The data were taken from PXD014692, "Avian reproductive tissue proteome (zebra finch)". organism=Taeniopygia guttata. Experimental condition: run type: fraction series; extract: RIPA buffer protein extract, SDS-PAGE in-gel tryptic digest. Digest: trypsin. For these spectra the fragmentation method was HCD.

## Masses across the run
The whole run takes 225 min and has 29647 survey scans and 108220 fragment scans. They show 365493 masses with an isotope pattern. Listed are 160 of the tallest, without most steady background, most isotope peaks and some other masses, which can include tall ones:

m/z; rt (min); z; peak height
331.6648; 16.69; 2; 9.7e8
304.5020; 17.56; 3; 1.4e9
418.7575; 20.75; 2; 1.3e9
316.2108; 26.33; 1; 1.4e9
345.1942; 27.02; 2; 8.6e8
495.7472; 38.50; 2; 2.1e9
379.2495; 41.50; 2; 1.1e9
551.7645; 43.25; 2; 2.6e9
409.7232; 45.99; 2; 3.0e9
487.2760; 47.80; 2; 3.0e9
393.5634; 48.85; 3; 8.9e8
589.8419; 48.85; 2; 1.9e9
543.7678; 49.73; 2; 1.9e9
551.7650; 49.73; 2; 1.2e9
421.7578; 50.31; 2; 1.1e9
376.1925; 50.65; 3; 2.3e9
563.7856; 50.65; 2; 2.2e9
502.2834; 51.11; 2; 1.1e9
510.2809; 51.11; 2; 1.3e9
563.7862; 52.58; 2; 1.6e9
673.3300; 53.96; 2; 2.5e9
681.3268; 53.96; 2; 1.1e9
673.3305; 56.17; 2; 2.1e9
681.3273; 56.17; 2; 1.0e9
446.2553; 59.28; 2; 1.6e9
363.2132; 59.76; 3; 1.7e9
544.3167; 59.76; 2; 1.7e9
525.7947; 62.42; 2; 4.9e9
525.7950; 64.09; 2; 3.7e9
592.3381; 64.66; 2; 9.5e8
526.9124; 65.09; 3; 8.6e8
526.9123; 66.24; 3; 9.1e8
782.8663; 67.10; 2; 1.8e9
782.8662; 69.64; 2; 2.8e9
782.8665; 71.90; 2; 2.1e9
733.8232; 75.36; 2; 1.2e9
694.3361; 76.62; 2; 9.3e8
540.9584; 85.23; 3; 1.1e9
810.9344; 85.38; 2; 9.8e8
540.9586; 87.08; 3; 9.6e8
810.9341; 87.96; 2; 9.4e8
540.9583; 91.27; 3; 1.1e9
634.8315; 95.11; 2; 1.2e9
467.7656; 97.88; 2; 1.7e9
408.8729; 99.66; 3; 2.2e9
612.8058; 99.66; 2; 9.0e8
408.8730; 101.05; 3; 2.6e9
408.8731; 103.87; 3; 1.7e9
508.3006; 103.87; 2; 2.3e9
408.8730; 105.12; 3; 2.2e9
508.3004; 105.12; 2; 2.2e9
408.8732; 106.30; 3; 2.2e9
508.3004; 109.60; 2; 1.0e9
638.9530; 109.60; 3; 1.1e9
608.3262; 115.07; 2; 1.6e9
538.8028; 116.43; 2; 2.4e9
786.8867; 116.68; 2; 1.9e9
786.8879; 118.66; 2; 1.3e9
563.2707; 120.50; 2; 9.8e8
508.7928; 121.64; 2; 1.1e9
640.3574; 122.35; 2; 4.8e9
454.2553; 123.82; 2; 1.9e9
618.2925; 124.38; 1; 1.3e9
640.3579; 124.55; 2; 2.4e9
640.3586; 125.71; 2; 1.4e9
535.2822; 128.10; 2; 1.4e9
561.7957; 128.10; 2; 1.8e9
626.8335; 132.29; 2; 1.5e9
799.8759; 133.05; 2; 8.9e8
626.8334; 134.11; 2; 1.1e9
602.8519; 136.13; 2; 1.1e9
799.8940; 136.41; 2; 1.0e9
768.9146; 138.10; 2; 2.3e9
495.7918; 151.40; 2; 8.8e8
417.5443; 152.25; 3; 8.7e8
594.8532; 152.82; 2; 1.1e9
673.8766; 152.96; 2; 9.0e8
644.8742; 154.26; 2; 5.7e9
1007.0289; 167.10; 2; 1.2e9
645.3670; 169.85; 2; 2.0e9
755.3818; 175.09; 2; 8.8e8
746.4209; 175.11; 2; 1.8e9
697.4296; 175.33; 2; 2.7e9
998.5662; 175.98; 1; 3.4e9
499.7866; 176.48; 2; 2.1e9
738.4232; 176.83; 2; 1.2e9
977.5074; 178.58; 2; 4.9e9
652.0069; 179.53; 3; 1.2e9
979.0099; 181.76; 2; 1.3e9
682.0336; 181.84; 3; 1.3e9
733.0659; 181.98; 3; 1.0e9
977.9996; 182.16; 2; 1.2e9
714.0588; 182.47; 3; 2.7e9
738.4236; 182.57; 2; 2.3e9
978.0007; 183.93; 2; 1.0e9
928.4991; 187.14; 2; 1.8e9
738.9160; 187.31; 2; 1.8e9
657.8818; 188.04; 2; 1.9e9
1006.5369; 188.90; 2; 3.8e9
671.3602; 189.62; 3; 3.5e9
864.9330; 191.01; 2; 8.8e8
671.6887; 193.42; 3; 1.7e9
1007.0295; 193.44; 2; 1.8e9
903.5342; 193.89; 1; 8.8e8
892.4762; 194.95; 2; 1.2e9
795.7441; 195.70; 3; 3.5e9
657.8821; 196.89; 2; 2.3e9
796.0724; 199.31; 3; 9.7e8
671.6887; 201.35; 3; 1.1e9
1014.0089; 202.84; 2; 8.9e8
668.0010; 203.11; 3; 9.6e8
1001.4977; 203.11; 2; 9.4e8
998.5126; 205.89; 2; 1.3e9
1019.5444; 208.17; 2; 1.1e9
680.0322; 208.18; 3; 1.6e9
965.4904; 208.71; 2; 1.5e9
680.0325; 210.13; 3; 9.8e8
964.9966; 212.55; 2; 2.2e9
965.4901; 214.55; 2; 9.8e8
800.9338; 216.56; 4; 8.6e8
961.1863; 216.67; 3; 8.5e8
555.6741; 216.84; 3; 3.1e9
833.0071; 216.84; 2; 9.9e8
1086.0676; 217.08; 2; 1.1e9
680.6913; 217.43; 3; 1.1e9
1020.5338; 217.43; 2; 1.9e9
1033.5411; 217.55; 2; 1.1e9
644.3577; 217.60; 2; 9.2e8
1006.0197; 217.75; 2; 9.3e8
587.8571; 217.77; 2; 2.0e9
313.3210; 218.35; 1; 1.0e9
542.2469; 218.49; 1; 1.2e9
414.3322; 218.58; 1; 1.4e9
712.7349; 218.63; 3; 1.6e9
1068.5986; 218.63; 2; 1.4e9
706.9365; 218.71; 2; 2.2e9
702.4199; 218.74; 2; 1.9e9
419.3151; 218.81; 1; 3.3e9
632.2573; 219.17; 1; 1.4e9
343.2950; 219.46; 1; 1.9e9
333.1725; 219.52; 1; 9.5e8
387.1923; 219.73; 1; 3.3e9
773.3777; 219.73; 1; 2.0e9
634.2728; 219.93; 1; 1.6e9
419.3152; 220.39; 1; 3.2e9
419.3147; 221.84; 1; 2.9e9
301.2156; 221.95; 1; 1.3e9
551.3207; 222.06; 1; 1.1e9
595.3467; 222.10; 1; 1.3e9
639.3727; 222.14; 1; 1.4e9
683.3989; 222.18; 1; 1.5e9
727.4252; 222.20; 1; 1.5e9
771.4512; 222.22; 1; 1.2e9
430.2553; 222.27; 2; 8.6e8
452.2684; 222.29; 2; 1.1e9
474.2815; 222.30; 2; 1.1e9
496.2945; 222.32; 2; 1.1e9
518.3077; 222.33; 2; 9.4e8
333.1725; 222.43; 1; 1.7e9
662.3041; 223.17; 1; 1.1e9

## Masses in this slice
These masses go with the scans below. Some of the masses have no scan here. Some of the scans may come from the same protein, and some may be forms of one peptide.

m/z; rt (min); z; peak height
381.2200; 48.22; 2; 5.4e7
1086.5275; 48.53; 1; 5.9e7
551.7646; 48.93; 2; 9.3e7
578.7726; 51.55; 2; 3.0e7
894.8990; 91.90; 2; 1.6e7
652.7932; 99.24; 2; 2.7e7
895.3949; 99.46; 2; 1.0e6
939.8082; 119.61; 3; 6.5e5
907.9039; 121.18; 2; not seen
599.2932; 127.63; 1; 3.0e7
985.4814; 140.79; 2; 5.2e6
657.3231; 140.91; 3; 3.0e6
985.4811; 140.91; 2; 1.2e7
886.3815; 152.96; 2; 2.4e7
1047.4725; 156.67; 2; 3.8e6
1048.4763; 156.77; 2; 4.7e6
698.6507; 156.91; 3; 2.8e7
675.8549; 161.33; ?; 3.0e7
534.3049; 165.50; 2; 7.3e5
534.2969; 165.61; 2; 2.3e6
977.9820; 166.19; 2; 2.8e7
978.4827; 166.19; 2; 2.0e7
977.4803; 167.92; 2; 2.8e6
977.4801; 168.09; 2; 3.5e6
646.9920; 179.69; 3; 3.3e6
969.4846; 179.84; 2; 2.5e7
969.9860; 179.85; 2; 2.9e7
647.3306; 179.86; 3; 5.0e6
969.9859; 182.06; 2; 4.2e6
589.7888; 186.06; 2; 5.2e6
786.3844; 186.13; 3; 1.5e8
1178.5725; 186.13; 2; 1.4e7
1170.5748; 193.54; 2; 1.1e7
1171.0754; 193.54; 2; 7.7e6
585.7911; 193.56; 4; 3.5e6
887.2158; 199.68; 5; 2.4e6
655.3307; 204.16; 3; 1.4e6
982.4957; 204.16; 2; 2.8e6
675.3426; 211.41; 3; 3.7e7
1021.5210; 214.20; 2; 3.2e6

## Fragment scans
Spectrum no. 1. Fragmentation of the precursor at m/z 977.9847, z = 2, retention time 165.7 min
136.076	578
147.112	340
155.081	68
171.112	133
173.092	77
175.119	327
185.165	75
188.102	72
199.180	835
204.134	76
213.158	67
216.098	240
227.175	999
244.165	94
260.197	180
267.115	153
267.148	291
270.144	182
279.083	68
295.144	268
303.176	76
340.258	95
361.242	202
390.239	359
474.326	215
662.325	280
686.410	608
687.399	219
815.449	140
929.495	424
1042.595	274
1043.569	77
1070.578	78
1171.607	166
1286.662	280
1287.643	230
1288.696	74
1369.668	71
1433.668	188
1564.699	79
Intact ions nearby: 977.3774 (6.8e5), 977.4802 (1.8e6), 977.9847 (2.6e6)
Marked peaks:
ion	m/z
y1 +K	147.112
y2 +L	260.197
y3 +T	361.242
y4 +L	474.326
y6 +PD	686.410
y7 +E	815.449
y8 +N	929.495
y9 +I	1042.595
y10 +E	1171.607
y11 +D	1286.662
y12 +M(ox)	1433.668
y13 +M	1564.699
b2 +IL	227.175
b3 +Y	390.239
a2	199.180
MM(ox) internal	279.083
Y immonium	136.076
Peptide call: ILYMM(ox)DEINEPDLTLK at M+1
Est. probability: 98%
Competing matches: none close

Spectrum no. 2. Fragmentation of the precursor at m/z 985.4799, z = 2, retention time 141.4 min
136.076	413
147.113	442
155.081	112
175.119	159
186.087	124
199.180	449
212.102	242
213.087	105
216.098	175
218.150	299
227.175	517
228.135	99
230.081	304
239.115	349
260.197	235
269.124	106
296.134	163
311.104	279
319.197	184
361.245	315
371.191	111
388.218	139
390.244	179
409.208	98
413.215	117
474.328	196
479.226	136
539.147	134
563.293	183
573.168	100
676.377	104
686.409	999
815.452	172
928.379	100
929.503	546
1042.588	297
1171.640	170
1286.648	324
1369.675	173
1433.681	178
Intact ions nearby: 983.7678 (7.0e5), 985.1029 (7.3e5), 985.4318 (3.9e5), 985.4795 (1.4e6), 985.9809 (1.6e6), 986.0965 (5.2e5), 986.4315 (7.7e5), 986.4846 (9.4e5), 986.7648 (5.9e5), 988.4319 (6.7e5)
Marked peaks:
ion	m/z
y1 +K	147.113
y2 +L	260.197
y3 +T	361.245
y4 +L	474.328
y6 +PD	686.409
y7 +E	815.452
y8 +N	929.503
y9 +I	1042.588
y11 +DE	1286.648
y12 +M(ox)	1433.681
b2 +IL	227.175
b3 +Y	390.244
b7	928.379
a2	199.180
PD internal	213.087
IN internal	228.135
YM(ox) internal	311.104
M(ox)M(ox)DE internal	539.147
YM(ox)M(ox)D internal	573.168
Y immonium	136.076
Peptide call: ILYM(ox)M(ox)DEINEPDLTLK
Est. probability: 99%
Competing matches: none close

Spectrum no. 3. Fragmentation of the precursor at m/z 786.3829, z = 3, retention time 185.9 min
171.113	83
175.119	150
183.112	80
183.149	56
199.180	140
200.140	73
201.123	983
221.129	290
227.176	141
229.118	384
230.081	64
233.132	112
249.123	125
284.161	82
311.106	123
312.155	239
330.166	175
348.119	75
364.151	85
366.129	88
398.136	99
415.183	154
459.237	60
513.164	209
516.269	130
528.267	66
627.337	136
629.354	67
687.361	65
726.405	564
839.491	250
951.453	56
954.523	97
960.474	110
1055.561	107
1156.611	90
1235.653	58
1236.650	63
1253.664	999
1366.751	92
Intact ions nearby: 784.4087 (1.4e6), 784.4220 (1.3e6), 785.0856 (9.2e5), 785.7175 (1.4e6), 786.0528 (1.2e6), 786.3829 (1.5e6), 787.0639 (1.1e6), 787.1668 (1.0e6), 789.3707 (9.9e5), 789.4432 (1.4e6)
Marked peaks:
ion	m/z
y1 +R	175.119
y4 +GHF	516.269
y5 +L	629.354
y6 +P	726.405
y7 +L	839.491
y8 +D	954.523
y9 +T	1055.561
y10 +T	1156.611
y11 +P	1253.664
y11 2+	627.337
y12 +I	1366.751
b2 +DL	229.118
b3 +T	330.166
y11-H2O	1235.653
y11-NH3	1236.650
b3-H2O	312.155
a2	201.123
LG internal	171.113
TF-CO internal	221.129
TF internal	249.123
YM(ox) internal	311.106
DSY-H2O internal	348.119
TFD internal	364.151
DSY internal	366.129
SYM(ox) internal	398.136
PTTD internal	415.183
DSYM(ox) internal	513.164
PTTDL internal	528.267
Peptide call: DLTFDSYM(ox)IPTTDLPLGHFR at M+2
Est. probability: 99%
Competing matches: none close

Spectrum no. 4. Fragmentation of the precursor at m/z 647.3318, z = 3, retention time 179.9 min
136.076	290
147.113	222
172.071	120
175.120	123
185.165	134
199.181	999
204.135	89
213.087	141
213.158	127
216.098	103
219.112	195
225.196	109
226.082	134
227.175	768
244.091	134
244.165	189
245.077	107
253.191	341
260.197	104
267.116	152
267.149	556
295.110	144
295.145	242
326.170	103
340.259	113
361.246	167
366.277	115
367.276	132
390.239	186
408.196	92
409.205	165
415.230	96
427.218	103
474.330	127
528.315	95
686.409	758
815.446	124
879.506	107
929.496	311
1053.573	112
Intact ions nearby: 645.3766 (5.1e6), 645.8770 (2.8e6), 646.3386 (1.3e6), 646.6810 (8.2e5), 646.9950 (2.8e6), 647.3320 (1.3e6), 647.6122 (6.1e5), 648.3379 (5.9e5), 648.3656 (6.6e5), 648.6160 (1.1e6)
Marked peaks:
ion	m/z
y1 +K	147.113
y2 +L	260.197
y3 +T	361.246
y4 +L	474.330
y6 +PD	686.409
y7 +E	815.446
y8 +N	929.496
b2 +IL	227.175
b3 +Y	390.239
a2	199.181
PD internal	213.087
NE-CO internal	216.098
NE-H2O internal	226.082
NE internal	244.091
DE internal	245.077
YM-CO internal	267.116
YM internal	295.110
PDL internal	326.170
LYM internal	408.196
PDLT internal	427.218
Y immonium	136.076
Peptide call: ILYMMDEINEPDLTLK at M+2
Est. probability: 99%
Competing matches: none close

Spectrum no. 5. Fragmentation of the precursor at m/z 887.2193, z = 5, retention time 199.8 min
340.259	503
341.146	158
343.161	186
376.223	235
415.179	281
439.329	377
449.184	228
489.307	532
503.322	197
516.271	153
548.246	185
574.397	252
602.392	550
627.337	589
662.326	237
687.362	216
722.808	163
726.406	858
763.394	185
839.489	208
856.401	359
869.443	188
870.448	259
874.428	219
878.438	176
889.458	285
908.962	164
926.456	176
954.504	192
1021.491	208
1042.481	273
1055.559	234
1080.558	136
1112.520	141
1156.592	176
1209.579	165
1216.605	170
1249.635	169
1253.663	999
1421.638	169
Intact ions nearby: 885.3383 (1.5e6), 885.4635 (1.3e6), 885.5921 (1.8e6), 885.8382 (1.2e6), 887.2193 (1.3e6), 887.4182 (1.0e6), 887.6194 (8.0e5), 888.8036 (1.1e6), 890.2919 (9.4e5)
Marked peaks:
ion	m/z
y4	516.271
y6 +PL	726.406
y7 +L	839.489
y8 +D	954.504
y9 +T	1055.559
y10 +T	1156.592
y11 +P	1253.663
y11 2+	627.337
b7	856.401
b8 +W	1042.481
b11 +SYE	1421.638
PTTD internal	415.179
Peptide call: AIGHQWYWSYEYTDFKDLTFDSYM(ox)IPTTDLPLGHFR at M+2
Est. probability: 90%
Competing matches: none close

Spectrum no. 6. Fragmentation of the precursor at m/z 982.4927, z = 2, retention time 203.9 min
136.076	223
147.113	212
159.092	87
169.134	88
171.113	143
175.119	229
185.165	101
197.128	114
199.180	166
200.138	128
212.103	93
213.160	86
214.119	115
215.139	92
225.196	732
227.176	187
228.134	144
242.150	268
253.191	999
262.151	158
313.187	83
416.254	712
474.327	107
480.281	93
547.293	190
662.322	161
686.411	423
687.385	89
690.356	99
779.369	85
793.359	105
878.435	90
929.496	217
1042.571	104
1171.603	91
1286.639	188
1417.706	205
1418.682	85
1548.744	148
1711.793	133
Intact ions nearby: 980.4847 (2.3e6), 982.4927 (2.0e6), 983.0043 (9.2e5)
Against scan 2, this peptide measures about 5.97 Da lighter. Shared peaks include that scan's y1, y4, y6, y8, y9 and y11.
Marked peaks:
ion	m/z
y1 +K	147.113
y4 +LTL	474.327
y6 +PD	686.411
y8 +NE	929.496
y9 +I	1042.571
y10 +E	1171.603
y11 +D	1286.639
y12 +M	1417.706
y13 +M	1548.744
y14 +Y	1711.793
b2 +(+26)-IL	253.191
b3 +Y	416.254
b4 +M	547.293
b6 +MD	793.359
a2	225.196
LT-H2O internal	197.128
IN-CO internal	200.138
LT internal	215.139
IN internal	228.134
Y immonium	136.076
Peptide call: (+26)-ILYMMDEINEPDLTLK
Est. probability: 85%
Competing matches: none close

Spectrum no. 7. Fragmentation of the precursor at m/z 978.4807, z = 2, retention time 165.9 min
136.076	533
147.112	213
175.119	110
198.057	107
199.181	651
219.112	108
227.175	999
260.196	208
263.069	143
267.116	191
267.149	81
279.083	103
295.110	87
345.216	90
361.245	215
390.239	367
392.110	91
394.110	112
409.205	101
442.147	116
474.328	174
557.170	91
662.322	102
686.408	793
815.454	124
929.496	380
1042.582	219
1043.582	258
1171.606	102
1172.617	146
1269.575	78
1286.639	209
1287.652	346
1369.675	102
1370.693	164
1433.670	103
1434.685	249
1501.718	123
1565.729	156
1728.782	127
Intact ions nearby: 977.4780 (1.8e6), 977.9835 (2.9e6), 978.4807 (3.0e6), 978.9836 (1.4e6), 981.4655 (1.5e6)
Marked peaks:
ion	m/z
y1 +K	147.112
y2 +L	260.196
y3 +T	361.245
y4 +L	474.328
y6 +PD	686.408
y7 +E	815.454
y8 +N	929.496
y9 +I	1042.582
y10 +E	1171.606
y11 +D	1286.639
y12 +M(ox)	1433.670
b2 +IL	227.175
b3 +Y	390.239
y12-CH4SO	1369.675
a2	199.181
M(ox)D internal	263.069
YM-CO internal	267.116
MM(ox) internal	279.083
YM internal	295.110
M(ox)DE internal	392.110
MM(ox)D internal	394.110
YMM(ox) internal	442.147
YMM(ox)D internal	557.170
Y immonium	136.076
y9 13C	1043.582
y10 13C	1172.617
y11 13C	1287.652
y12 13C	1434.685
Peptide call: ILYMM(ox)DEINEPDLTLK at M+2
Est. probability: 95%
Competing matches: none close

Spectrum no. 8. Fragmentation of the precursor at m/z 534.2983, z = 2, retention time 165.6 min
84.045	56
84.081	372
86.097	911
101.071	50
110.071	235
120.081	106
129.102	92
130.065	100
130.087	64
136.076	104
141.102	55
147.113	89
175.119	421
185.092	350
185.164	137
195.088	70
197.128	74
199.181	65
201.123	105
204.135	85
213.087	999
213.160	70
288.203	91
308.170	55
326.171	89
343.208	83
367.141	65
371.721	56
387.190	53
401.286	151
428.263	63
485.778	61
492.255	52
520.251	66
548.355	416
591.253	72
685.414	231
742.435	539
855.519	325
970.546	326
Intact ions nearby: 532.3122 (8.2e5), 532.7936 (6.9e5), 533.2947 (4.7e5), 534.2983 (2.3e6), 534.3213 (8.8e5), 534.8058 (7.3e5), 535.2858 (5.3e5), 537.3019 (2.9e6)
Marked peaks:
ion	m/z
y1 +R	175.119
y2 +L	288.203
y3 +L	401.286
y4 +F	548.355
y5 +H	685.414
y5 2+	343.208
y6 +G	742.435
y6 2+	371.721
y7 +L	855.519
y7 2+	428.263
y8 +D	970.546
y8 2+	485.778
b2 +PD	213.087
b3 +L	326.171
b5 +GH	520.251
a2	185.092
a5	492.255
GH internal	195.088
LGH internal	308.170
L/I immonium	86.097
H immonium	110.071
F immonium	120.081
Peptide call: PDLGHFLLR
Est. probability: 90%
Competing matches: none close

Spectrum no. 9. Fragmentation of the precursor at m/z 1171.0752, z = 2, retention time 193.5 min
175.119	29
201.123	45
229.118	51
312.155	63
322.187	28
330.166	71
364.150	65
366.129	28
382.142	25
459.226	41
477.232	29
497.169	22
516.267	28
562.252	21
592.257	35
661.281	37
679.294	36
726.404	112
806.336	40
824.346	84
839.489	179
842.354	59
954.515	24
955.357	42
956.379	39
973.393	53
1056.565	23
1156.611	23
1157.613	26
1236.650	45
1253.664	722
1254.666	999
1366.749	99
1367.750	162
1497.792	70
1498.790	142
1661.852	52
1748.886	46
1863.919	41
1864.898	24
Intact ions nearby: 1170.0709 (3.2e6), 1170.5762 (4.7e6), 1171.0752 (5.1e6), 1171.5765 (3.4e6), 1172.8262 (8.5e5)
Marked peaks:
ion	m/z
y1 +R	175.119
y2 +F	322.187
y4 +GH	516.267
y6 +PL	726.404
y7 +L	839.489
y8 +D	954.515
y10 +TT	1156.611
y11 +P	1253.664
y12 +I	1366.749
y13 +M	1497.792
b2 +DL	229.118
b3 +T	330.166
b4 +F	477.232
b5 +D	592.257
b6 +S	679.294
b7 +Y	842.354
b8 +M	973.393
b3-H2O	312.155
b4-H2O	459.226
b6-H2O	661.281
b7-H2O	824.346
a2	201.123
TFD internal	364.150
DSY internal	366.129
SYM internal	382.142
DSYM internal	497.169
y10 13C	1157.613
y11 13C	1254.666
y12 13C	1367.750
y13 13C	1498.790
Peptide call: DLTFDSYMIPTTDLPLGHFR at M+2
Est. probability: 99%
Competing matches: none close

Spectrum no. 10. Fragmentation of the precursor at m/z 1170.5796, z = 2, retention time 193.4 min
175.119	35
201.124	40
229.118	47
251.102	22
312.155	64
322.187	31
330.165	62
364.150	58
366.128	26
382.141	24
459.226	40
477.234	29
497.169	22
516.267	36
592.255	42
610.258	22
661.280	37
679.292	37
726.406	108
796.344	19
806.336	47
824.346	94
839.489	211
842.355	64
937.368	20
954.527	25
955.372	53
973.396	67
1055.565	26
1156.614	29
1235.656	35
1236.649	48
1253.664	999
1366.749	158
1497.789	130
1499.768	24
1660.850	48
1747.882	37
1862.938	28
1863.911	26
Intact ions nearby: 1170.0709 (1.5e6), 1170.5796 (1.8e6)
Marked peaks:
ion	m/z
y1 +R	175.119
y2 +F	322.187
y4 +GH	516.267
y6 +PL	726.406
y7 +L	839.489
y9 +TD	1055.565
y10 +T	1156.614
y11 +P	1253.664
y12 +I	1366.749
y13 +M	1497.789
y14 +Y	1660.850
y15 +S	1747.882
b2 +DL	229.118
b3 +T	330.165
b4 +F	477.234
b5 +D	592.255
b6 +S	679.292
b7 +Y	842.355
b8 +M	973.396
y11-H2O	1235.656
b3-H2O	312.155
b4-H2O	459.226
b6-H2O	661.280
b7-H2O	824.346
a2	201.124
SY internal	251.102
TFD internal	364.150
DSY internal	366.128
SYM internal	382.141
DSYM internal	497.169
y11-H2O 13C	1236.649
Peptide call: DLTFDSYMIPTTDLPLGHFR at M+1
Est. probability: 99%
Competing matches: none close

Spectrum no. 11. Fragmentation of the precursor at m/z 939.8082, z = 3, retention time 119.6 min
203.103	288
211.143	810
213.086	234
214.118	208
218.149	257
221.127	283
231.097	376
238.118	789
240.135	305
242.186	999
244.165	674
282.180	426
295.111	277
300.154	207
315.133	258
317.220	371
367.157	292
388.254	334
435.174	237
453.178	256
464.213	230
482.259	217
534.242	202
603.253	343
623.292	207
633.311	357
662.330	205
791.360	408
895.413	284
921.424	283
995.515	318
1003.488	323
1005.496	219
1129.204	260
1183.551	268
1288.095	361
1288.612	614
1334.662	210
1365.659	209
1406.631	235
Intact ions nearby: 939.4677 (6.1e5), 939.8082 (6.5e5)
Marked peaks: none made
Peptide call: not identified

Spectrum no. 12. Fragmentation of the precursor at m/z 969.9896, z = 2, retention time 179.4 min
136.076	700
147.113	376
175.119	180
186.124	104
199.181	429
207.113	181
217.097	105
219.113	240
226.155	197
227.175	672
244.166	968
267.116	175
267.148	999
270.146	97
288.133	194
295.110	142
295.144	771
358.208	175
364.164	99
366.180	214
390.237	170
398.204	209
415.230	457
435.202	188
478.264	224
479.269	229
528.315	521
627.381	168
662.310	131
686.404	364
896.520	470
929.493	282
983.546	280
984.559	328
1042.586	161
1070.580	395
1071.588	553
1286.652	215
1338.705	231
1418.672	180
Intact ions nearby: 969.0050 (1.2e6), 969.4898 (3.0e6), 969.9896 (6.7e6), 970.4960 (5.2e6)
Marked peaks:
ion	m/z
y1 +K	147.113
y6	686.404
y8 +NE	929.493
y9 +I	1042.586
y11 +DE	1286.652
b2 +IL	227.175
b3 +Y	390.237
a2	199.181
Y immonium	136.076
Peptide call: ILYMMDEINEPDLTLK at M+1
Est. probability: 90%
Competing matches: none close

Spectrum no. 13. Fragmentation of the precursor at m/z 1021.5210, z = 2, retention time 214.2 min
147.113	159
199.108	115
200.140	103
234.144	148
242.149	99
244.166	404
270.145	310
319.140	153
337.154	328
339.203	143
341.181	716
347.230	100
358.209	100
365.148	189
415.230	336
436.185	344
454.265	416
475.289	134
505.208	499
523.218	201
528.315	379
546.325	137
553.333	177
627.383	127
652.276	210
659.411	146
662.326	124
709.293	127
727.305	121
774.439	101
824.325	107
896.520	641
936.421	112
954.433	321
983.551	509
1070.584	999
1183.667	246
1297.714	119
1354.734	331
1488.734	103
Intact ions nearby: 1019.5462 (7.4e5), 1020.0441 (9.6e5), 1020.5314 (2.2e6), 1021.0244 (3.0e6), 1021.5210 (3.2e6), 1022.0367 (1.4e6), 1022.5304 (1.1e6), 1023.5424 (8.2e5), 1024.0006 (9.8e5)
Marked peaks:
ion	m/z
y1 +K	147.113
y2 +P	244.166
y3 +N	358.209
y4 +G	415.230
y5 +I	528.315
y6 +V	627.383
y3-NH3	341.181
AAV internal	242.149
TPA internal	270.145
Peptide call: KNTPAYSSSTSM(ox)AAVIGNPK at M+2
Est. probability: 80%
Competing matches: KN(deam)TPAYSSSTSM(ox)AAVIGNPK at M+1 (5%)

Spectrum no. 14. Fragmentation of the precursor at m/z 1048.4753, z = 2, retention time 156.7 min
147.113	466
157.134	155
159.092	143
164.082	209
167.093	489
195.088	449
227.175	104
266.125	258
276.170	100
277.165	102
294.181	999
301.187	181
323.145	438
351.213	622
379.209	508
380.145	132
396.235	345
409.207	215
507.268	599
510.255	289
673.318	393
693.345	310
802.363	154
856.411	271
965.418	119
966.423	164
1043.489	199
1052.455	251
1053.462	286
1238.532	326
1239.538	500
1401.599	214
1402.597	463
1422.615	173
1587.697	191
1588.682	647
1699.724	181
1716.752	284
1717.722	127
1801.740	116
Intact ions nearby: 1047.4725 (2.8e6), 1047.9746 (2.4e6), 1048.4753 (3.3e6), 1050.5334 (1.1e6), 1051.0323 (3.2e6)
Marked peaks:
ion	m/z
y1 +K	147.113
y2 +F	294.181
y3 +D	409.207
y4 +T	510.255
y5 +Y	673.318
y6 +E	802.363
y7 +Y	965.418
y8 +S	1052.455
y9 +W	1238.532
y10 +Y	1401.599
y11 +W	1587.697
b4	379.209
b5 +Q	507.268
b6 +W	693.345
b7 +Y	856.411
y2-H2O	276.170
a2	157.134
a4	351.213
GH-CO internal	167.093
GH internal	195.088
HQ internal	266.125
GHQ internal	323.145
SYE internal	380.145
W immonium	159.092
y7 13C	966.423
y8 13C	1053.462
y9 13C	1239.538
y10 13C	1402.597
Peptide call: AIGHQWYWSYEYTDFK at M+2
Est. probability: 99%
Competing matches: none close

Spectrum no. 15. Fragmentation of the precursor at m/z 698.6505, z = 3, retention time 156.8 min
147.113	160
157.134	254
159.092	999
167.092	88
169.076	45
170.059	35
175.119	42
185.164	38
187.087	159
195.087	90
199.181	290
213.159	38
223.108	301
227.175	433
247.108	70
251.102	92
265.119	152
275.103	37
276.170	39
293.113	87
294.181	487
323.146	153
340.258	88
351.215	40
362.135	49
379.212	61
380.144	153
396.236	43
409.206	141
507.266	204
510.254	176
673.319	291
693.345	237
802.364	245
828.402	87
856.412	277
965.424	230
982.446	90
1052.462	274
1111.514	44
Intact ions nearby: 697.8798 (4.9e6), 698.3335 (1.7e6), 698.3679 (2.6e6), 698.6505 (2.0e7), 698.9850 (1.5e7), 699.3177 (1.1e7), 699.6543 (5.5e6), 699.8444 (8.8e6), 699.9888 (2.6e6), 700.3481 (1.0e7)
Marked peaks:
ion	m/z
y1 +K	147.113
y2 +F	294.181
y3 +D	409.206
y4 +T	510.254
y5 +Y	673.319
y6 +E	802.364
y7 +Y	965.424
y8 +S	1052.462
b4	379.212
b5 +Q	507.266
b6 +W	693.345
b7 +Y	856.412
y2-H2O	276.170
b9-H2O	1111.514
a2	157.134
a4	351.215
GH-CO internal	167.092
GH internal	195.087
SY-CO internal	223.108
YT-H2O internal	247.108
SY internal	251.102
YT internal	265.119
YE-H2O internal	275.103
YE internal	293.113
GHQ internal	323.146
SYE-H2O internal	362.135
SYE internal	380.144
W immonium	159.092
Peptide call: AIGHQWYWSYEYTDFK
Est. probability: 99%
Competing matches: none close

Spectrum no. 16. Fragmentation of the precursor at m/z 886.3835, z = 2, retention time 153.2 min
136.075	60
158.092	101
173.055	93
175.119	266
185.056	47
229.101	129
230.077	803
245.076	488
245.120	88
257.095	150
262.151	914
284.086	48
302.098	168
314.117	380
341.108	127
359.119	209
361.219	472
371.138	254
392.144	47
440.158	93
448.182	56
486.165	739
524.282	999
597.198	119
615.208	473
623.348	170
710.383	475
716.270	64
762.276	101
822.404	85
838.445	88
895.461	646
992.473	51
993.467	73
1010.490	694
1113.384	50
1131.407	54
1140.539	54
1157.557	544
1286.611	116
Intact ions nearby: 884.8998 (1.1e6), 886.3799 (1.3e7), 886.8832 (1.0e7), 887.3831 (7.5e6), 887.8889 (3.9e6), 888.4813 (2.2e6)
Marked peaks:
ion	m/z
y1 +R	175.119
y2 +S	262.151
y3 +V	361.219
y4 +Y	524.282
y5 +V	623.348
y6 +S	710.383
y7 +Q	838.445
y8 +G	895.461
y9 +D	1010.490
y10 +F	1157.557
y11 +E	1286.611
b2 +C(pyrocam)L	257.095
b3 +G	314.117
b4 +G	371.138
b5 +D	486.165
b6 +E	615.208
b7 +F	762.276
y1-NH3	158.092
y9-H2O	992.473
y9-NH3	993.467
y10-NH3	1140.539
b6-H2O	597.198
b11-H2O	1131.407
a2	229.101
GD internal	173.055
GGD internal	230.077
DE internal	245.076
GDE-H2O internal	284.086
GDE internal	302.098
GGDE internal	359.119
DEF internal	392.144
FDGQ internal	448.182
Y immonium	136.075
Peptide call: C(pyrocam)LGGDEFDGQSVYVSR
Est. probability: 75%
Competing matches: none close

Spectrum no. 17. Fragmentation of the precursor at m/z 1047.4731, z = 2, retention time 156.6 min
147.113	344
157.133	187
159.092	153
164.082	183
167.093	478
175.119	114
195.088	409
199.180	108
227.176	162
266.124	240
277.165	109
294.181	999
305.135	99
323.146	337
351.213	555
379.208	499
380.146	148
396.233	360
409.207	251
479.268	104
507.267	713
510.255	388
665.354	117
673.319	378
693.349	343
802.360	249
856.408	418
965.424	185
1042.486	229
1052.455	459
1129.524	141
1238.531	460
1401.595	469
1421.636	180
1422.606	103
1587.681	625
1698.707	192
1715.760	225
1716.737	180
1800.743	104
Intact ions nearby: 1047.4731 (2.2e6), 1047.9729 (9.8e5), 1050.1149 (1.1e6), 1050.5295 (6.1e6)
The same neutral mass as scan 15, at another charge and at about the same time. Shared peaks include scan 15's y1, y2, y3, y4, y5, y6, y7 and y8.
Marked peaks:
ion	m/z
y1 +K	147.113
y2 +F	294.181
y3 +D	409.207
y4 +T	510.255
y5 +Y	673.319
y6 +E	802.360
y7 +Y	965.424
y8 +S	1052.455
y9 +W	1238.531
y10 +Y	1401.595
y11 +W	1587.681
b4	379.208
b5 +Q	507.267
b6 +W	693.349
b7 +Y	856.408
b8 +W	1042.486
b9 +S	1129.524
b11 +YE	1421.636
y12-NH3	1698.707
a2	157.133
a4	351.213
a5	479.268
a6	665.354
GH-CO internal	167.093
GH internal	195.088
HQ internal	266.124
GHQ internal	323.146
SYE internal	380.146
W immonium	159.092
Peptide call: AIGHQWYWSYEYTDFK
Est. probability: 99%
Competing matches: none close

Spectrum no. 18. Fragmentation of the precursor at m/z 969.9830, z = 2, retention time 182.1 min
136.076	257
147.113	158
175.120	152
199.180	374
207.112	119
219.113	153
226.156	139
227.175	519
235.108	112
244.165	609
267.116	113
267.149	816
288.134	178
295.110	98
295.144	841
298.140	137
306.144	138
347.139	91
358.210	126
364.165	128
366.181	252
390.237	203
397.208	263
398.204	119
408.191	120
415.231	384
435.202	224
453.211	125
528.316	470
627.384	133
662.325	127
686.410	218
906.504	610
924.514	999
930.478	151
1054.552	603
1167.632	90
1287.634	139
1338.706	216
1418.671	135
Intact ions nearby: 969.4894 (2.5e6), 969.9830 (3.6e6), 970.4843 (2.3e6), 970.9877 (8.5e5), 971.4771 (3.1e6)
Compared with scan 2, the neutral mass is about 30.99 Da lighter. The peaks in common include scan 2's b2, b3, y1 and y6.
Marked peaks:
ion	m/z
y1 +K	147.113
y6	686.410
y8 +N(deam)E	930.478
y11 +DEI	1287.634
y12 +M	1418.671
b2 +IL	227.175
b3 +Y	390.237
a2	199.180
Y immonium	136.076
Peptide call: ILYMMDEIN(deam)EPDLTLK
Est. probability: 85%
Competing matches: none close

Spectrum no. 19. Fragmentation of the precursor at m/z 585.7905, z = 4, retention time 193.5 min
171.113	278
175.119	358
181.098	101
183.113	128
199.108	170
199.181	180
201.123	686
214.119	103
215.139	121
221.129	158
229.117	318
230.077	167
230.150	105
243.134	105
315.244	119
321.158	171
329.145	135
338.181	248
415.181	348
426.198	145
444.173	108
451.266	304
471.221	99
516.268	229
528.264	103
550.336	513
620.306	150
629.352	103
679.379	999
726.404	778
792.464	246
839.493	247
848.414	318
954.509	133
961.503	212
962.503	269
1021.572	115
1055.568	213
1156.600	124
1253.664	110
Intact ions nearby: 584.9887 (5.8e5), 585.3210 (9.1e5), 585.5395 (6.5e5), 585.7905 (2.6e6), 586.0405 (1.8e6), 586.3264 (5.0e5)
Marked peaks:
ion	m/z
y1 +R	175.119
y4 +GHF	516.268
y5 +L	629.352
y6 +P	726.404
y7 +L	839.493
y8 +D	954.509
y9 +T	1055.568
y10 +T	1156.600
y11 +P	1253.664
b2 +DL	229.117
a2	201.123
PTTD internal	415.181
PTTDL internal	528.264
Peptide call: DLTFDSYMIPTTDLPLGHFR at M+1
Est. probability: 99%
Competing matches: none close

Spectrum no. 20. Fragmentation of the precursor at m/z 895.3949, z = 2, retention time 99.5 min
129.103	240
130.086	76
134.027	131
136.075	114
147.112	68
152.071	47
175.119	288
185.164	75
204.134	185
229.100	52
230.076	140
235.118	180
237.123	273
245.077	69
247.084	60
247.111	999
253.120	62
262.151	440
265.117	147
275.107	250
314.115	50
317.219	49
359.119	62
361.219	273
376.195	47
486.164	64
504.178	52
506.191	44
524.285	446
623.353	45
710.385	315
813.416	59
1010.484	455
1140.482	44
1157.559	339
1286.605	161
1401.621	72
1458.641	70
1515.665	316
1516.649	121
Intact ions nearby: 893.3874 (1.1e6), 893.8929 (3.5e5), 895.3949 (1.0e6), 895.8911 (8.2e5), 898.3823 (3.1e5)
Marked peaks:
ion	m/z
y1 +R	175.119
y2 +S	262.151
y3 +V	361.219
y4 +Y	524.285
y5 +V	623.353
y6 +S	710.385
y9 +DGQ	1010.484
y10 +F	1157.559
y11 +E	1286.605
y12 +D	1401.621
y13 +G	1458.641
y14 +G	1515.665
GGD internal	230.076
DE internal	245.077
GGDE internal	359.119
Y immonium	136.075
Peptide call: C(cam)LGGDEFDGQSVYVSR at M+1
Est. probability: 99%
Competing matches: none close

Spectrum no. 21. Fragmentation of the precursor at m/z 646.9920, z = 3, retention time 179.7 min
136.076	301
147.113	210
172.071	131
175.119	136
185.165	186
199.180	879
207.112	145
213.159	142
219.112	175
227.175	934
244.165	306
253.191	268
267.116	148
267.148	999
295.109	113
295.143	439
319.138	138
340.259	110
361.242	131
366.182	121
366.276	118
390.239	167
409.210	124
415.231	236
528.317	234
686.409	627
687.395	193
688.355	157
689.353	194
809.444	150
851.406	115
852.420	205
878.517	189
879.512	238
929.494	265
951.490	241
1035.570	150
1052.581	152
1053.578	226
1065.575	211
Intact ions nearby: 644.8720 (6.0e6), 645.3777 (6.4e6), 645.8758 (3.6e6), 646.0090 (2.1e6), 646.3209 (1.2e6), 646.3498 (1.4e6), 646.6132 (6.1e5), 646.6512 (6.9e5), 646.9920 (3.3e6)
Marked peaks:
ion	m/z
y1 +K	147.113
y3 +TL	361.242
y6 +PDL	686.409
y8 +NE	929.494
b2 +IL	227.175
b3 +Y	390.239
a2	199.180
Y immonium	136.076
Peptide call: ILYMMDEINEPDLTLK at M+1
Est. probability: 90%
Competing matches: none close

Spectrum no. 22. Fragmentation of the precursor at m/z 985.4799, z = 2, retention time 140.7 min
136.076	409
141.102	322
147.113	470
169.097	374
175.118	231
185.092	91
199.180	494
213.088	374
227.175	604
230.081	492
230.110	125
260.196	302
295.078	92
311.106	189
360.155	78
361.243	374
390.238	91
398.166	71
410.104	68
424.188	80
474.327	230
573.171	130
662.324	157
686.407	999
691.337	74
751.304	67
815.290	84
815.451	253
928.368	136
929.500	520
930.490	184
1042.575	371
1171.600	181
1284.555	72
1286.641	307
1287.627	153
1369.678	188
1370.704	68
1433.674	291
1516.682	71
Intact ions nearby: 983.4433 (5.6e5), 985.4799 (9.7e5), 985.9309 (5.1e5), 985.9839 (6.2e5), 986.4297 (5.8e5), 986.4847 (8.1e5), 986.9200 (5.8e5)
Same precursor as scan 2. The peaks in common include scan 2's y3, y4, y6, y7, y8, y9, y11 and y12.
Marked peaks:
ion	m/z
y1 +K	147.113
y2 +L	260.196
y3 +T	361.243
y4 +L	474.327
y6 +PD	686.407
y7 +E	815.451
y8 +N	929.500
y9 +I	1042.575
y11 +DE	1286.641
y12 +M(ox)	1433.674
b2 +IL	227.175
b3 +Y	390.238
b10	1284.555
y12-CH4SO	1369.678
a2	199.180
PD-CO internal	185.092
PD internal	213.088
M(ox)M(ox) internal	295.078
YM(ox) internal	311.106
M(ox)M(ox)D internal	410.104
LYM(ox) internal	424.188
YM(ox)M(ox)D internal	573.171
Y immonium	136.076
Peptide call: ILYM(ox)M(ox)DEINEPDLTLK
Est. probability: 99%
Competing matches: none close

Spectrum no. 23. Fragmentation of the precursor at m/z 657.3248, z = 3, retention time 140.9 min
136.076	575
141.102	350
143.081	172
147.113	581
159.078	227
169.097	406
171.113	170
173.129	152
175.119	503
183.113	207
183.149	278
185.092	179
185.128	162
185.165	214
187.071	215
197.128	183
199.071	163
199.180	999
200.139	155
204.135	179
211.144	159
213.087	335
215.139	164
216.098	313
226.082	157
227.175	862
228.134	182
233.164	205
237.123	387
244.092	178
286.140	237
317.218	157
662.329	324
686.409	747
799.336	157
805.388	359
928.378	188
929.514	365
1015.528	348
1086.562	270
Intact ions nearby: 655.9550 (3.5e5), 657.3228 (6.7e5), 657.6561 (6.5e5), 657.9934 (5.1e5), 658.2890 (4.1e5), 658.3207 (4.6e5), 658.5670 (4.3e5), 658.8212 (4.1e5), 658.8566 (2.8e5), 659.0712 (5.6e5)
The same neutral mass as scan 2, in a different charge state. Recurring here: scan 2's b2, b7, y1 and y6.
Marked peaks:
ion	m/z
y1 +K	147.113
y6	686.409
b2 +IL	227.175
b6	799.336
b7 +E	928.378
a2	199.180
Y immonium	136.076
Peptide call: ILYM(ox)M(ox)DEINEPDLTLK
Est. probability: 90%
Competing matches: none close

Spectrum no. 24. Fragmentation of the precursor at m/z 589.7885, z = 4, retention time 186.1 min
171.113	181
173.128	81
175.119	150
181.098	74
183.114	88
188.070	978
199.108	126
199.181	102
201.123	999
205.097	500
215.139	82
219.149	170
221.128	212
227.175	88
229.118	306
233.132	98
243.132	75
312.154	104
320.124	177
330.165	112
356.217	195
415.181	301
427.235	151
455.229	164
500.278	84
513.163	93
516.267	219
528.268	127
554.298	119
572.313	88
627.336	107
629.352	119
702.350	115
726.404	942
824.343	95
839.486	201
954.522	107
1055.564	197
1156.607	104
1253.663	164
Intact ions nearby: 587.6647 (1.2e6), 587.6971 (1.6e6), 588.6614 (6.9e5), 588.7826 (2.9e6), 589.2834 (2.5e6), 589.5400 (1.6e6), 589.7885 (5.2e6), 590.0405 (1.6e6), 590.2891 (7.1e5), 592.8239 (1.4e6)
Marked peaks:
ion	m/z
y1 +R	175.119
y4 +GHF	516.267
y5 +L	629.352
y6 +P	726.404
y7 +L	839.486
y8 +D	954.522
y9 +T	1055.564
y10 +T	1156.607
y11 +P	1253.663
y11 2+	627.336
b2 +DL	229.118
b3 +T	330.165
b3-H2O	312.154
b7-H2O	824.343
a2	201.123
LG internal	171.113
PT-H2O internal	181.098
PT internal	199.108
LT internal	215.139
PTTD internal	415.181
DSYM(ox) internal	513.163
PTTDL internal	528.268
Peptide call: DLTFDSYM(ox)IPTTDLPLGHFR at M+1
Est. probability: 99%
Competing matches: none close

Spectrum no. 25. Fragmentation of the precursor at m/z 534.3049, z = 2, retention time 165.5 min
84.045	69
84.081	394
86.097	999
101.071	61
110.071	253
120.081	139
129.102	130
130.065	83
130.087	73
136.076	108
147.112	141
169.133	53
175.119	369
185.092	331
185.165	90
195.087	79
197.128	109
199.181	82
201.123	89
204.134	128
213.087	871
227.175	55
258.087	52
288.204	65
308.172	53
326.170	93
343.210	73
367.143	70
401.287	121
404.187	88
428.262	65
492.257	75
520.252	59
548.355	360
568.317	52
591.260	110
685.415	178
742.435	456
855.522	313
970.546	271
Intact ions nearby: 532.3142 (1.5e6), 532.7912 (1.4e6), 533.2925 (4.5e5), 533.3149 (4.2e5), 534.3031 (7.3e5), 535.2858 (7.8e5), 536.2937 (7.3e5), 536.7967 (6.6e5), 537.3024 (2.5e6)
The same precursor as scan 8 and at about the same time. Shared peaks include scan 8's y3, y4, y5, y5 2+, y6, y7, y7 2+ and y8.
Marked peaks:
ion	m/z
y1 +R	175.119
y2 +L	288.204
y3 +L	401.287
y4 +F	548.355
y5 +H	685.415
y5 2+	343.210
y6 +G	742.435
y7 +L	855.522
y7 2+	428.262
y8 +D	970.546
b2 +PD	213.087
b3 +L	326.170
b5 +GH	520.252
a2	185.092
a5	492.257
GH internal	195.087
LL-CO internal	199.181
LL internal	227.175
LGH internal	308.172
L/I immonium	86.097
H immonium	110.071
F immonium	120.081
Peptide call: PDLGHFLLR
Est. probability: 99%
Competing matches: none close

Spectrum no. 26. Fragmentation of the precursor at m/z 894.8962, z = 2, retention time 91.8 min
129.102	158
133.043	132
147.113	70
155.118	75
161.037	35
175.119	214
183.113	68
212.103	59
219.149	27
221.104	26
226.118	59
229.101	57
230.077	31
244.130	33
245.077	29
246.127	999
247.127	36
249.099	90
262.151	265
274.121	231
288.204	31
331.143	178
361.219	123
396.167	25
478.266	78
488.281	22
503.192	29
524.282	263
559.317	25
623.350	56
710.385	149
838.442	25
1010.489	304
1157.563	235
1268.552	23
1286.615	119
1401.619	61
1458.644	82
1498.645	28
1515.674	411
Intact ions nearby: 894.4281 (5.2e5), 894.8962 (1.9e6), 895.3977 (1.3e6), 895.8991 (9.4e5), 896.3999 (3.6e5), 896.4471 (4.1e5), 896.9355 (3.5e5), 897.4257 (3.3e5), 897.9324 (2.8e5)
Marked peaks:
ion	m/z
y1 +R	175.119
y2 +S	262.151
y3 +V	361.219
y4 +Y	524.282
y5 +V	623.350
y6 +S	710.385
y7 +Q	838.442
y9 +DG	1010.489
y10 +F	1157.563
y12 +DE	1401.619
y13 +G	1458.644
y14 +G	1515.674
b2 +C(cam)L	274.121
b3 +G	331.143
b5 +GD	503.192
y14-NH3	1498.645
a1	133.043
a2	246.127
GGD internal	230.077
DE internal	245.077
Peptide call: C(cam)LGGDEFDGQSVYVSR
Est. probability: 99%
Competing matches: none close

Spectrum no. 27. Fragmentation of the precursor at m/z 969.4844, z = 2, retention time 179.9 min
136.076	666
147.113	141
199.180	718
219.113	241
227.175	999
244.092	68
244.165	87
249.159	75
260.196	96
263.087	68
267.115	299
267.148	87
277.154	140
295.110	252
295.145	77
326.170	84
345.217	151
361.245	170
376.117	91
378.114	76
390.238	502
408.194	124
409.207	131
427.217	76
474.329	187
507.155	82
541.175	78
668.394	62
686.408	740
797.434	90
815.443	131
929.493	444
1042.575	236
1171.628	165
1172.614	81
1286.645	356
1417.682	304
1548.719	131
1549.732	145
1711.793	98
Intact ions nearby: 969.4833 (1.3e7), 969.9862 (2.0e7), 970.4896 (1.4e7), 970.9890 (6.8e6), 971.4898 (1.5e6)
Relative to scan 18, the neutral mass is about 1.00 Da lighter. Recurring here: scan 18's b2, b3, y1 and y6. Moved by the same mass: that scan's y8 to 929.493, y11 to 1286.645, y12 to 1417.682.
Marked peaks:
ion	m/z
y1 +K	147.113
y2 +L	260.196
y3 +T	361.245
y4 +L	474.329
y6 +PD	686.408
y7 +E	815.443
y8 +N	929.493
y9 +I	1042.575
y10 +E	1171.628
y11 +D	1286.645
y12 +M	1417.682
y13 +M	1548.719
y14 +Y	1711.793
b2 +IL	227.175
b3 +Y	390.238
y6-H2O	668.394
y7-H2O	797.434
a2	199.180
NE internal	244.092
LY-CO internal	249.159
MM internal	263.087
YM-CO internal	267.115
LY internal	277.154
YM internal	295.110
PDL internal	326.170
MDE internal	376.117
MMD internal	378.114
LYM internal	408.194
PDLT internal	427.217
MMDE internal	507.155
YMMD internal	541.175
Y immonium	136.076
y13 13C	1549.732
Peptide call: ILYMMDEINEPDLTLK
Est. probability: 99%
Competing matches: none close

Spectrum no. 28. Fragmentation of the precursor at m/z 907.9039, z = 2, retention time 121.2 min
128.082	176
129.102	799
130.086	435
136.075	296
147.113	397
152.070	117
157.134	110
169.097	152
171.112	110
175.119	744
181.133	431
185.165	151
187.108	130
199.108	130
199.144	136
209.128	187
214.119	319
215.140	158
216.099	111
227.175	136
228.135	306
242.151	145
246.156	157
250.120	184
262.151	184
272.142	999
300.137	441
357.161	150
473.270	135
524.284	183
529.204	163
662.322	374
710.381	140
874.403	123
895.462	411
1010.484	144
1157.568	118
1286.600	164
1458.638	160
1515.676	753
Compared with scan 26, this peptide measures about 26.02 Da heavier. Recurring here: scan 26's y1, y2, y4, y6, y9, y10, y13 and y14. Shifted by that mass: scan 26's b2 to 300.137, b3 to 357.161, b5 to 529.204.
Marked peaks:
ion	m/z
y1 +R	175.119
y2 +S	262.151
y4 +YV	524.284
y6 +SV	710.381
y8 +GQ	895.462
y9 +D	1010.484
y10 +F	1157.568
y11 +E	1286.600
y13 +GD	1458.638
y14 +G	1515.676
b2 +(+26)-C(cam)L	300.137
b3 +G	357.161
b5 +GD	529.204
a2	272.142
SV-H2O internal	169.097
LG internal	171.112
SV internal	187.108
QS internal	216.099
LGG internal	228.135
Y immonium	136.075
Peptide call: (+26)-C(cam)LGGDEFDGQSVYVSR
Est. probability: 85%
Competing matches: none close

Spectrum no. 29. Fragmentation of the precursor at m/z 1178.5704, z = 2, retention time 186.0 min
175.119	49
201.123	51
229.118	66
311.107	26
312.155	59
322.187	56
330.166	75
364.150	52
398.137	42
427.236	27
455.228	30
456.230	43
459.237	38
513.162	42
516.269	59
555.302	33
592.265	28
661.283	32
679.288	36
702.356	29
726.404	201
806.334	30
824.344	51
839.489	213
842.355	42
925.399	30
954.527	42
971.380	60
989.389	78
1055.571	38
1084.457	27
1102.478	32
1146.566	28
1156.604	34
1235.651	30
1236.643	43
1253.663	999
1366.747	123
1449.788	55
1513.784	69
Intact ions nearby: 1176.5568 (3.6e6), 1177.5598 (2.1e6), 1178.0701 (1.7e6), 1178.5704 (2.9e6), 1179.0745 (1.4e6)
Marked peaks:
ion	m/z
y1 +R	175.119
y2 +F	322.187
y4 +GH	516.269
y6 +PL	726.404
y7 +L	839.489
y9 +TD	1055.571
y10 +T	1156.604
y11 +P	1253.663
y12 +I	1366.747
y13 +M(ox)	1513.784
b2 +DL	229.118
b3 +T	330.166
b5 +FD	592.265
b6 +S	679.288
b7 +Y	842.355
b8 +M(ox)	989.389
b9 +I	1102.478
y11-H2O	1235.651
y11-NH3	1236.643
y13-CH4SO	1449.788
b3-H2O	312.155
b6-H2O	661.283
b7-H2O	824.344
b8-CH4SO	925.399
b8-H2O	971.380
b9-H2O	1084.457
a2	201.123
YM(ox) internal	311.107
TFD internal	364.150
SYM(ox) internal	398.137
DSYM(ox) internal	513.162
Peptide call: DLTFDSYM(ox)IPTTDLPLGHFR at M+1
Est. probability: 99%
Competing matches: none close

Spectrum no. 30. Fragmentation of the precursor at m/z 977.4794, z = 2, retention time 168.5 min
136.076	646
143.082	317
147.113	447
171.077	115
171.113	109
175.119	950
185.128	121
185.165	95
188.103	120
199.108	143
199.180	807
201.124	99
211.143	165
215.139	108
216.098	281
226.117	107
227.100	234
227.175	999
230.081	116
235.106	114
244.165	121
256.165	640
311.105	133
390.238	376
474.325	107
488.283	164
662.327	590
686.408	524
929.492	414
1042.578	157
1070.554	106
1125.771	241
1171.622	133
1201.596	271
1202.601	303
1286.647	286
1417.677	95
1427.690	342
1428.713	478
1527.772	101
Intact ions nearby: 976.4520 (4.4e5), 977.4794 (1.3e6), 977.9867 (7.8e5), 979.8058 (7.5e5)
Against scan 2, this peptide measures about 16.00 Da lighter. Recurring here: scan 2's b2, b3, y1, y4, y6, y8, y9 and y11. Moved by the same mass: that scan's y12 to 1417.677.
Marked peaks:
ion	m/z
y1 +K	147.113
y4 +LTL	474.325
y6 +PD	686.408
y8 +NE	929.492
y9 +I	1042.578
y10 +E	1171.622
y11 +D	1286.647
y12 +M	1417.677
b2 +IL	227.175
b3 +Y	390.238
a2	199.180
EP-CO internal	199.108
LT internal	215.139
EP internal	227.100
YM(ox) internal	311.105
Y immonium	136.076
Peptide call: ILYM(ox)MDEINEPDLTLK
Est. probability: 60%
Competing matches: ILYMM(ox)DEINEPDLTLK (35%)

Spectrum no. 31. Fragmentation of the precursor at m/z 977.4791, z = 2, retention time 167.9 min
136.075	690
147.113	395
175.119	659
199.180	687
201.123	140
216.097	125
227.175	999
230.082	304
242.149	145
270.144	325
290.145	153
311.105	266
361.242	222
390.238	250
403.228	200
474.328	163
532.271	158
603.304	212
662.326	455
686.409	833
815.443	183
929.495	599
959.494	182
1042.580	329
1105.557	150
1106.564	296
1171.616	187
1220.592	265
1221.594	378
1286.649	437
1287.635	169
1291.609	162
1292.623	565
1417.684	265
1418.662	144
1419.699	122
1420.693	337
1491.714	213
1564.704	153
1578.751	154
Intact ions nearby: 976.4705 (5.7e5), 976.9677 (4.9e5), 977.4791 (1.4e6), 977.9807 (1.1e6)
Relative to scan 2, this peptide measures about 16.00 Da lighter. Recurring here: that scan's y1, y3, y4, y6, y7, y8, y9 and y11. Moved by the same mass: scan 2's y12 to 1417.684.
Marked peaks:
ion	m/z
y1 +K	147.113
y3 +TL	361.242
y4 +L	474.328
y6 +PD	686.409
y7 +E	815.443
y8 +N	929.495
y9 +I	1042.580
y10 +E	1171.616
y11 +D	1286.649
y12 +M	1417.684
y13 +M(ox)	1564.704
b2 +IL	227.175
b3 +Y	390.238
a2	199.180
YM(ox) internal	311.105
Y immonium	136.075
Peptide call: ILYM(ox)MDEINEPDLTLK
Est. probability: 90%
Competing matches: ILYMM(ox)DEINEPDLTLK (5%)

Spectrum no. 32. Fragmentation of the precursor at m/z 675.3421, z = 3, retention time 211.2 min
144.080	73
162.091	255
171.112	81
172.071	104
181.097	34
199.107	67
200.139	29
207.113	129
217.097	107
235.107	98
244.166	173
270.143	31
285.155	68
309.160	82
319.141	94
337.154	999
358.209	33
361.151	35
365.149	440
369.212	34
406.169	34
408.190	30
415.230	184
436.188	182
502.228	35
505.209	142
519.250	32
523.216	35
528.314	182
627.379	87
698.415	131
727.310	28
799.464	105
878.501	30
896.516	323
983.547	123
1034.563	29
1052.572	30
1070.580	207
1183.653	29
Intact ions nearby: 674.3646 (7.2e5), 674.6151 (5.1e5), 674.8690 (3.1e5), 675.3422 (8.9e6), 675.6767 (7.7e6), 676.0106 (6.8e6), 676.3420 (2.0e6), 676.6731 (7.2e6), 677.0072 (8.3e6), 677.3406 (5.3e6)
Marked peaks:
ion	m/z
y2 +PK	244.166
y3 +N	358.209
y4 +G	415.230
y5 +I	528.314
y6 +V	627.379
y7 +A	698.415
b10 2+	519.250
y11-H2O	1070.580
TPA internal	270.143
IGN internal	285.155
SMAA internal	361.151
Peptide call: KNTPAYSSSTSMAAVIGNPK
Est. probability: 90%
Competing matches: none close

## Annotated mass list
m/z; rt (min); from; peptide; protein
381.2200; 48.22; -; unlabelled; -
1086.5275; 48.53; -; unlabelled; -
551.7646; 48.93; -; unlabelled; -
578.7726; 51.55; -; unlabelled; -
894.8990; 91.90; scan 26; C(cam)LGGDEFDGQSVYVSR; NAD(P)-binding domain-containing protein (A0A674H3V4)
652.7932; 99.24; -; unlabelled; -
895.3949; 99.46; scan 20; C(cam)LGGDEFDGQSVYVSR at M+1; NAD(P)-binding domain-containing protein (A0A674H3V4)
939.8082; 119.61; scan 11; unlabelled; -
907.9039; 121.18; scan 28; (+26)-C(cam)LGGDEFDGQSVYVSR; NAD(P)-binding domain-containing protein (A0A674H3V4)
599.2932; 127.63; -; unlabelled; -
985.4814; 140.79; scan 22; ILYM(ox)M(ox)DEINEPDLTLK; COX2
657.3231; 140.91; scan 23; ILYM(ox)M(ox)DEINEPDLTLK; COX2
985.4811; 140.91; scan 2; ILYM(ox)M(ox)DEINEPDLTLK; COX2
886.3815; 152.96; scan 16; C(pyrocam)LGGDEFDGQSVYVSR (uncertain); NAD(P)-binding domain-containing protein (A0A674H3V4), if the peptide is right
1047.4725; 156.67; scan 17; AIGHQWYWSYEYTDFK; COX2
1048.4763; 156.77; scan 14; AIGHQWYWSYEYTDFK at M+2; COX2
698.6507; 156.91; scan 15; AIGHQWYWSYEYTDFK; COX2
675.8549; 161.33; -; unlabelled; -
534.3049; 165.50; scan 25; PDLGHFLLR; NAD(P)-binding domain-containing protein (A0A674H3V4)
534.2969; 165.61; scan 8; PDLGHFLLR; NAD(P)-binding domain-containing protein (A0A674H3V4)
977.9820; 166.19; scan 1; ILYMM(ox)DEINEPDLTLK at M+1; COX2
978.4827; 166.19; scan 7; ILYMM(ox)DEINEPDLTLK at M+2; COX2
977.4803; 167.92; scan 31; ILYM(ox)MDEINEPDLTLK (site uncertain); COX2
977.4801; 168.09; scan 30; ILYM(ox)MDEINEPDLTLK (site uncertain); COX2
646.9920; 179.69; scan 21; ILYMMDEINEPDLTLK at M+1; COX2
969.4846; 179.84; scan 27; ILYMMDEINEPDLTLK; COX2
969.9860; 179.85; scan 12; ILYMMDEINEPDLTLK at M+1; COX2
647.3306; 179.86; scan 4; ILYMMDEINEPDLTLK at M+2; COX2
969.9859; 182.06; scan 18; ILYMMDEIN(deam)EPDLTLK; COX2
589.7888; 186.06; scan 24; DLTFDSYM(ox)IPTTDLPLGHFR at M+1; COX2
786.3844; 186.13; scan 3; DLTFDSYM(ox)IPTTDLPLGHFR at M+2; COX2
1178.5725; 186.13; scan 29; DLTFDSYM(ox)IPTTDLPLGHFR at M+1; COX2
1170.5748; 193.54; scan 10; DLTFDSYMIPTTDLPLGHFR at M+1; COX2
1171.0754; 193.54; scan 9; DLTFDSYMIPTTDLPLGHFR at M+2; COX2
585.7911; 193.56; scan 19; DLTFDSYMIPTTDLPLGHFR at M+1; COX2
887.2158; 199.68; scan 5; AIGHQWYWSYEYTDFKDLTFDSYM(ox)IPTTDLPLGHFR at M+2; COX2
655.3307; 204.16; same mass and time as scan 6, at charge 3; (+26)-ILYMMDEINEPDLTLK; COX2
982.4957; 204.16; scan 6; (+26)-ILYMMDEINEPDLTLK; COX2
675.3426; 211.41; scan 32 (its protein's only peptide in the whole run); KNTPAYSSSTSMAAVIGNPK; TTC28 (rests on one peptide)
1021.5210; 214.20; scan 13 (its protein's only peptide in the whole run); KNTPAYSSSTSM(ox)AAVIGNPK at M+2 (uncertain); TTC28 (rests on one peptide)

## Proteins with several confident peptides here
- Scans 1, 2, 3, 4, 5, 6, 7, 9, 10, 12, 14, 15, 17, 18, 19, 21, 22, 23, 24, 27, 29, 30 and 31: 4 peptides of Cytochrome c oxidase subunit 2 (COX2, Q27GW5). These scans cover residues 82-133 of its 227 residues.
- Scans 8, 20, 25, 26 and 28: 2 peptides of NAD(P)-binding domain-containing protein (A0A674H3V4). These scans cover residues 218-242 of its 244 residues. Scan 16 may belong here too.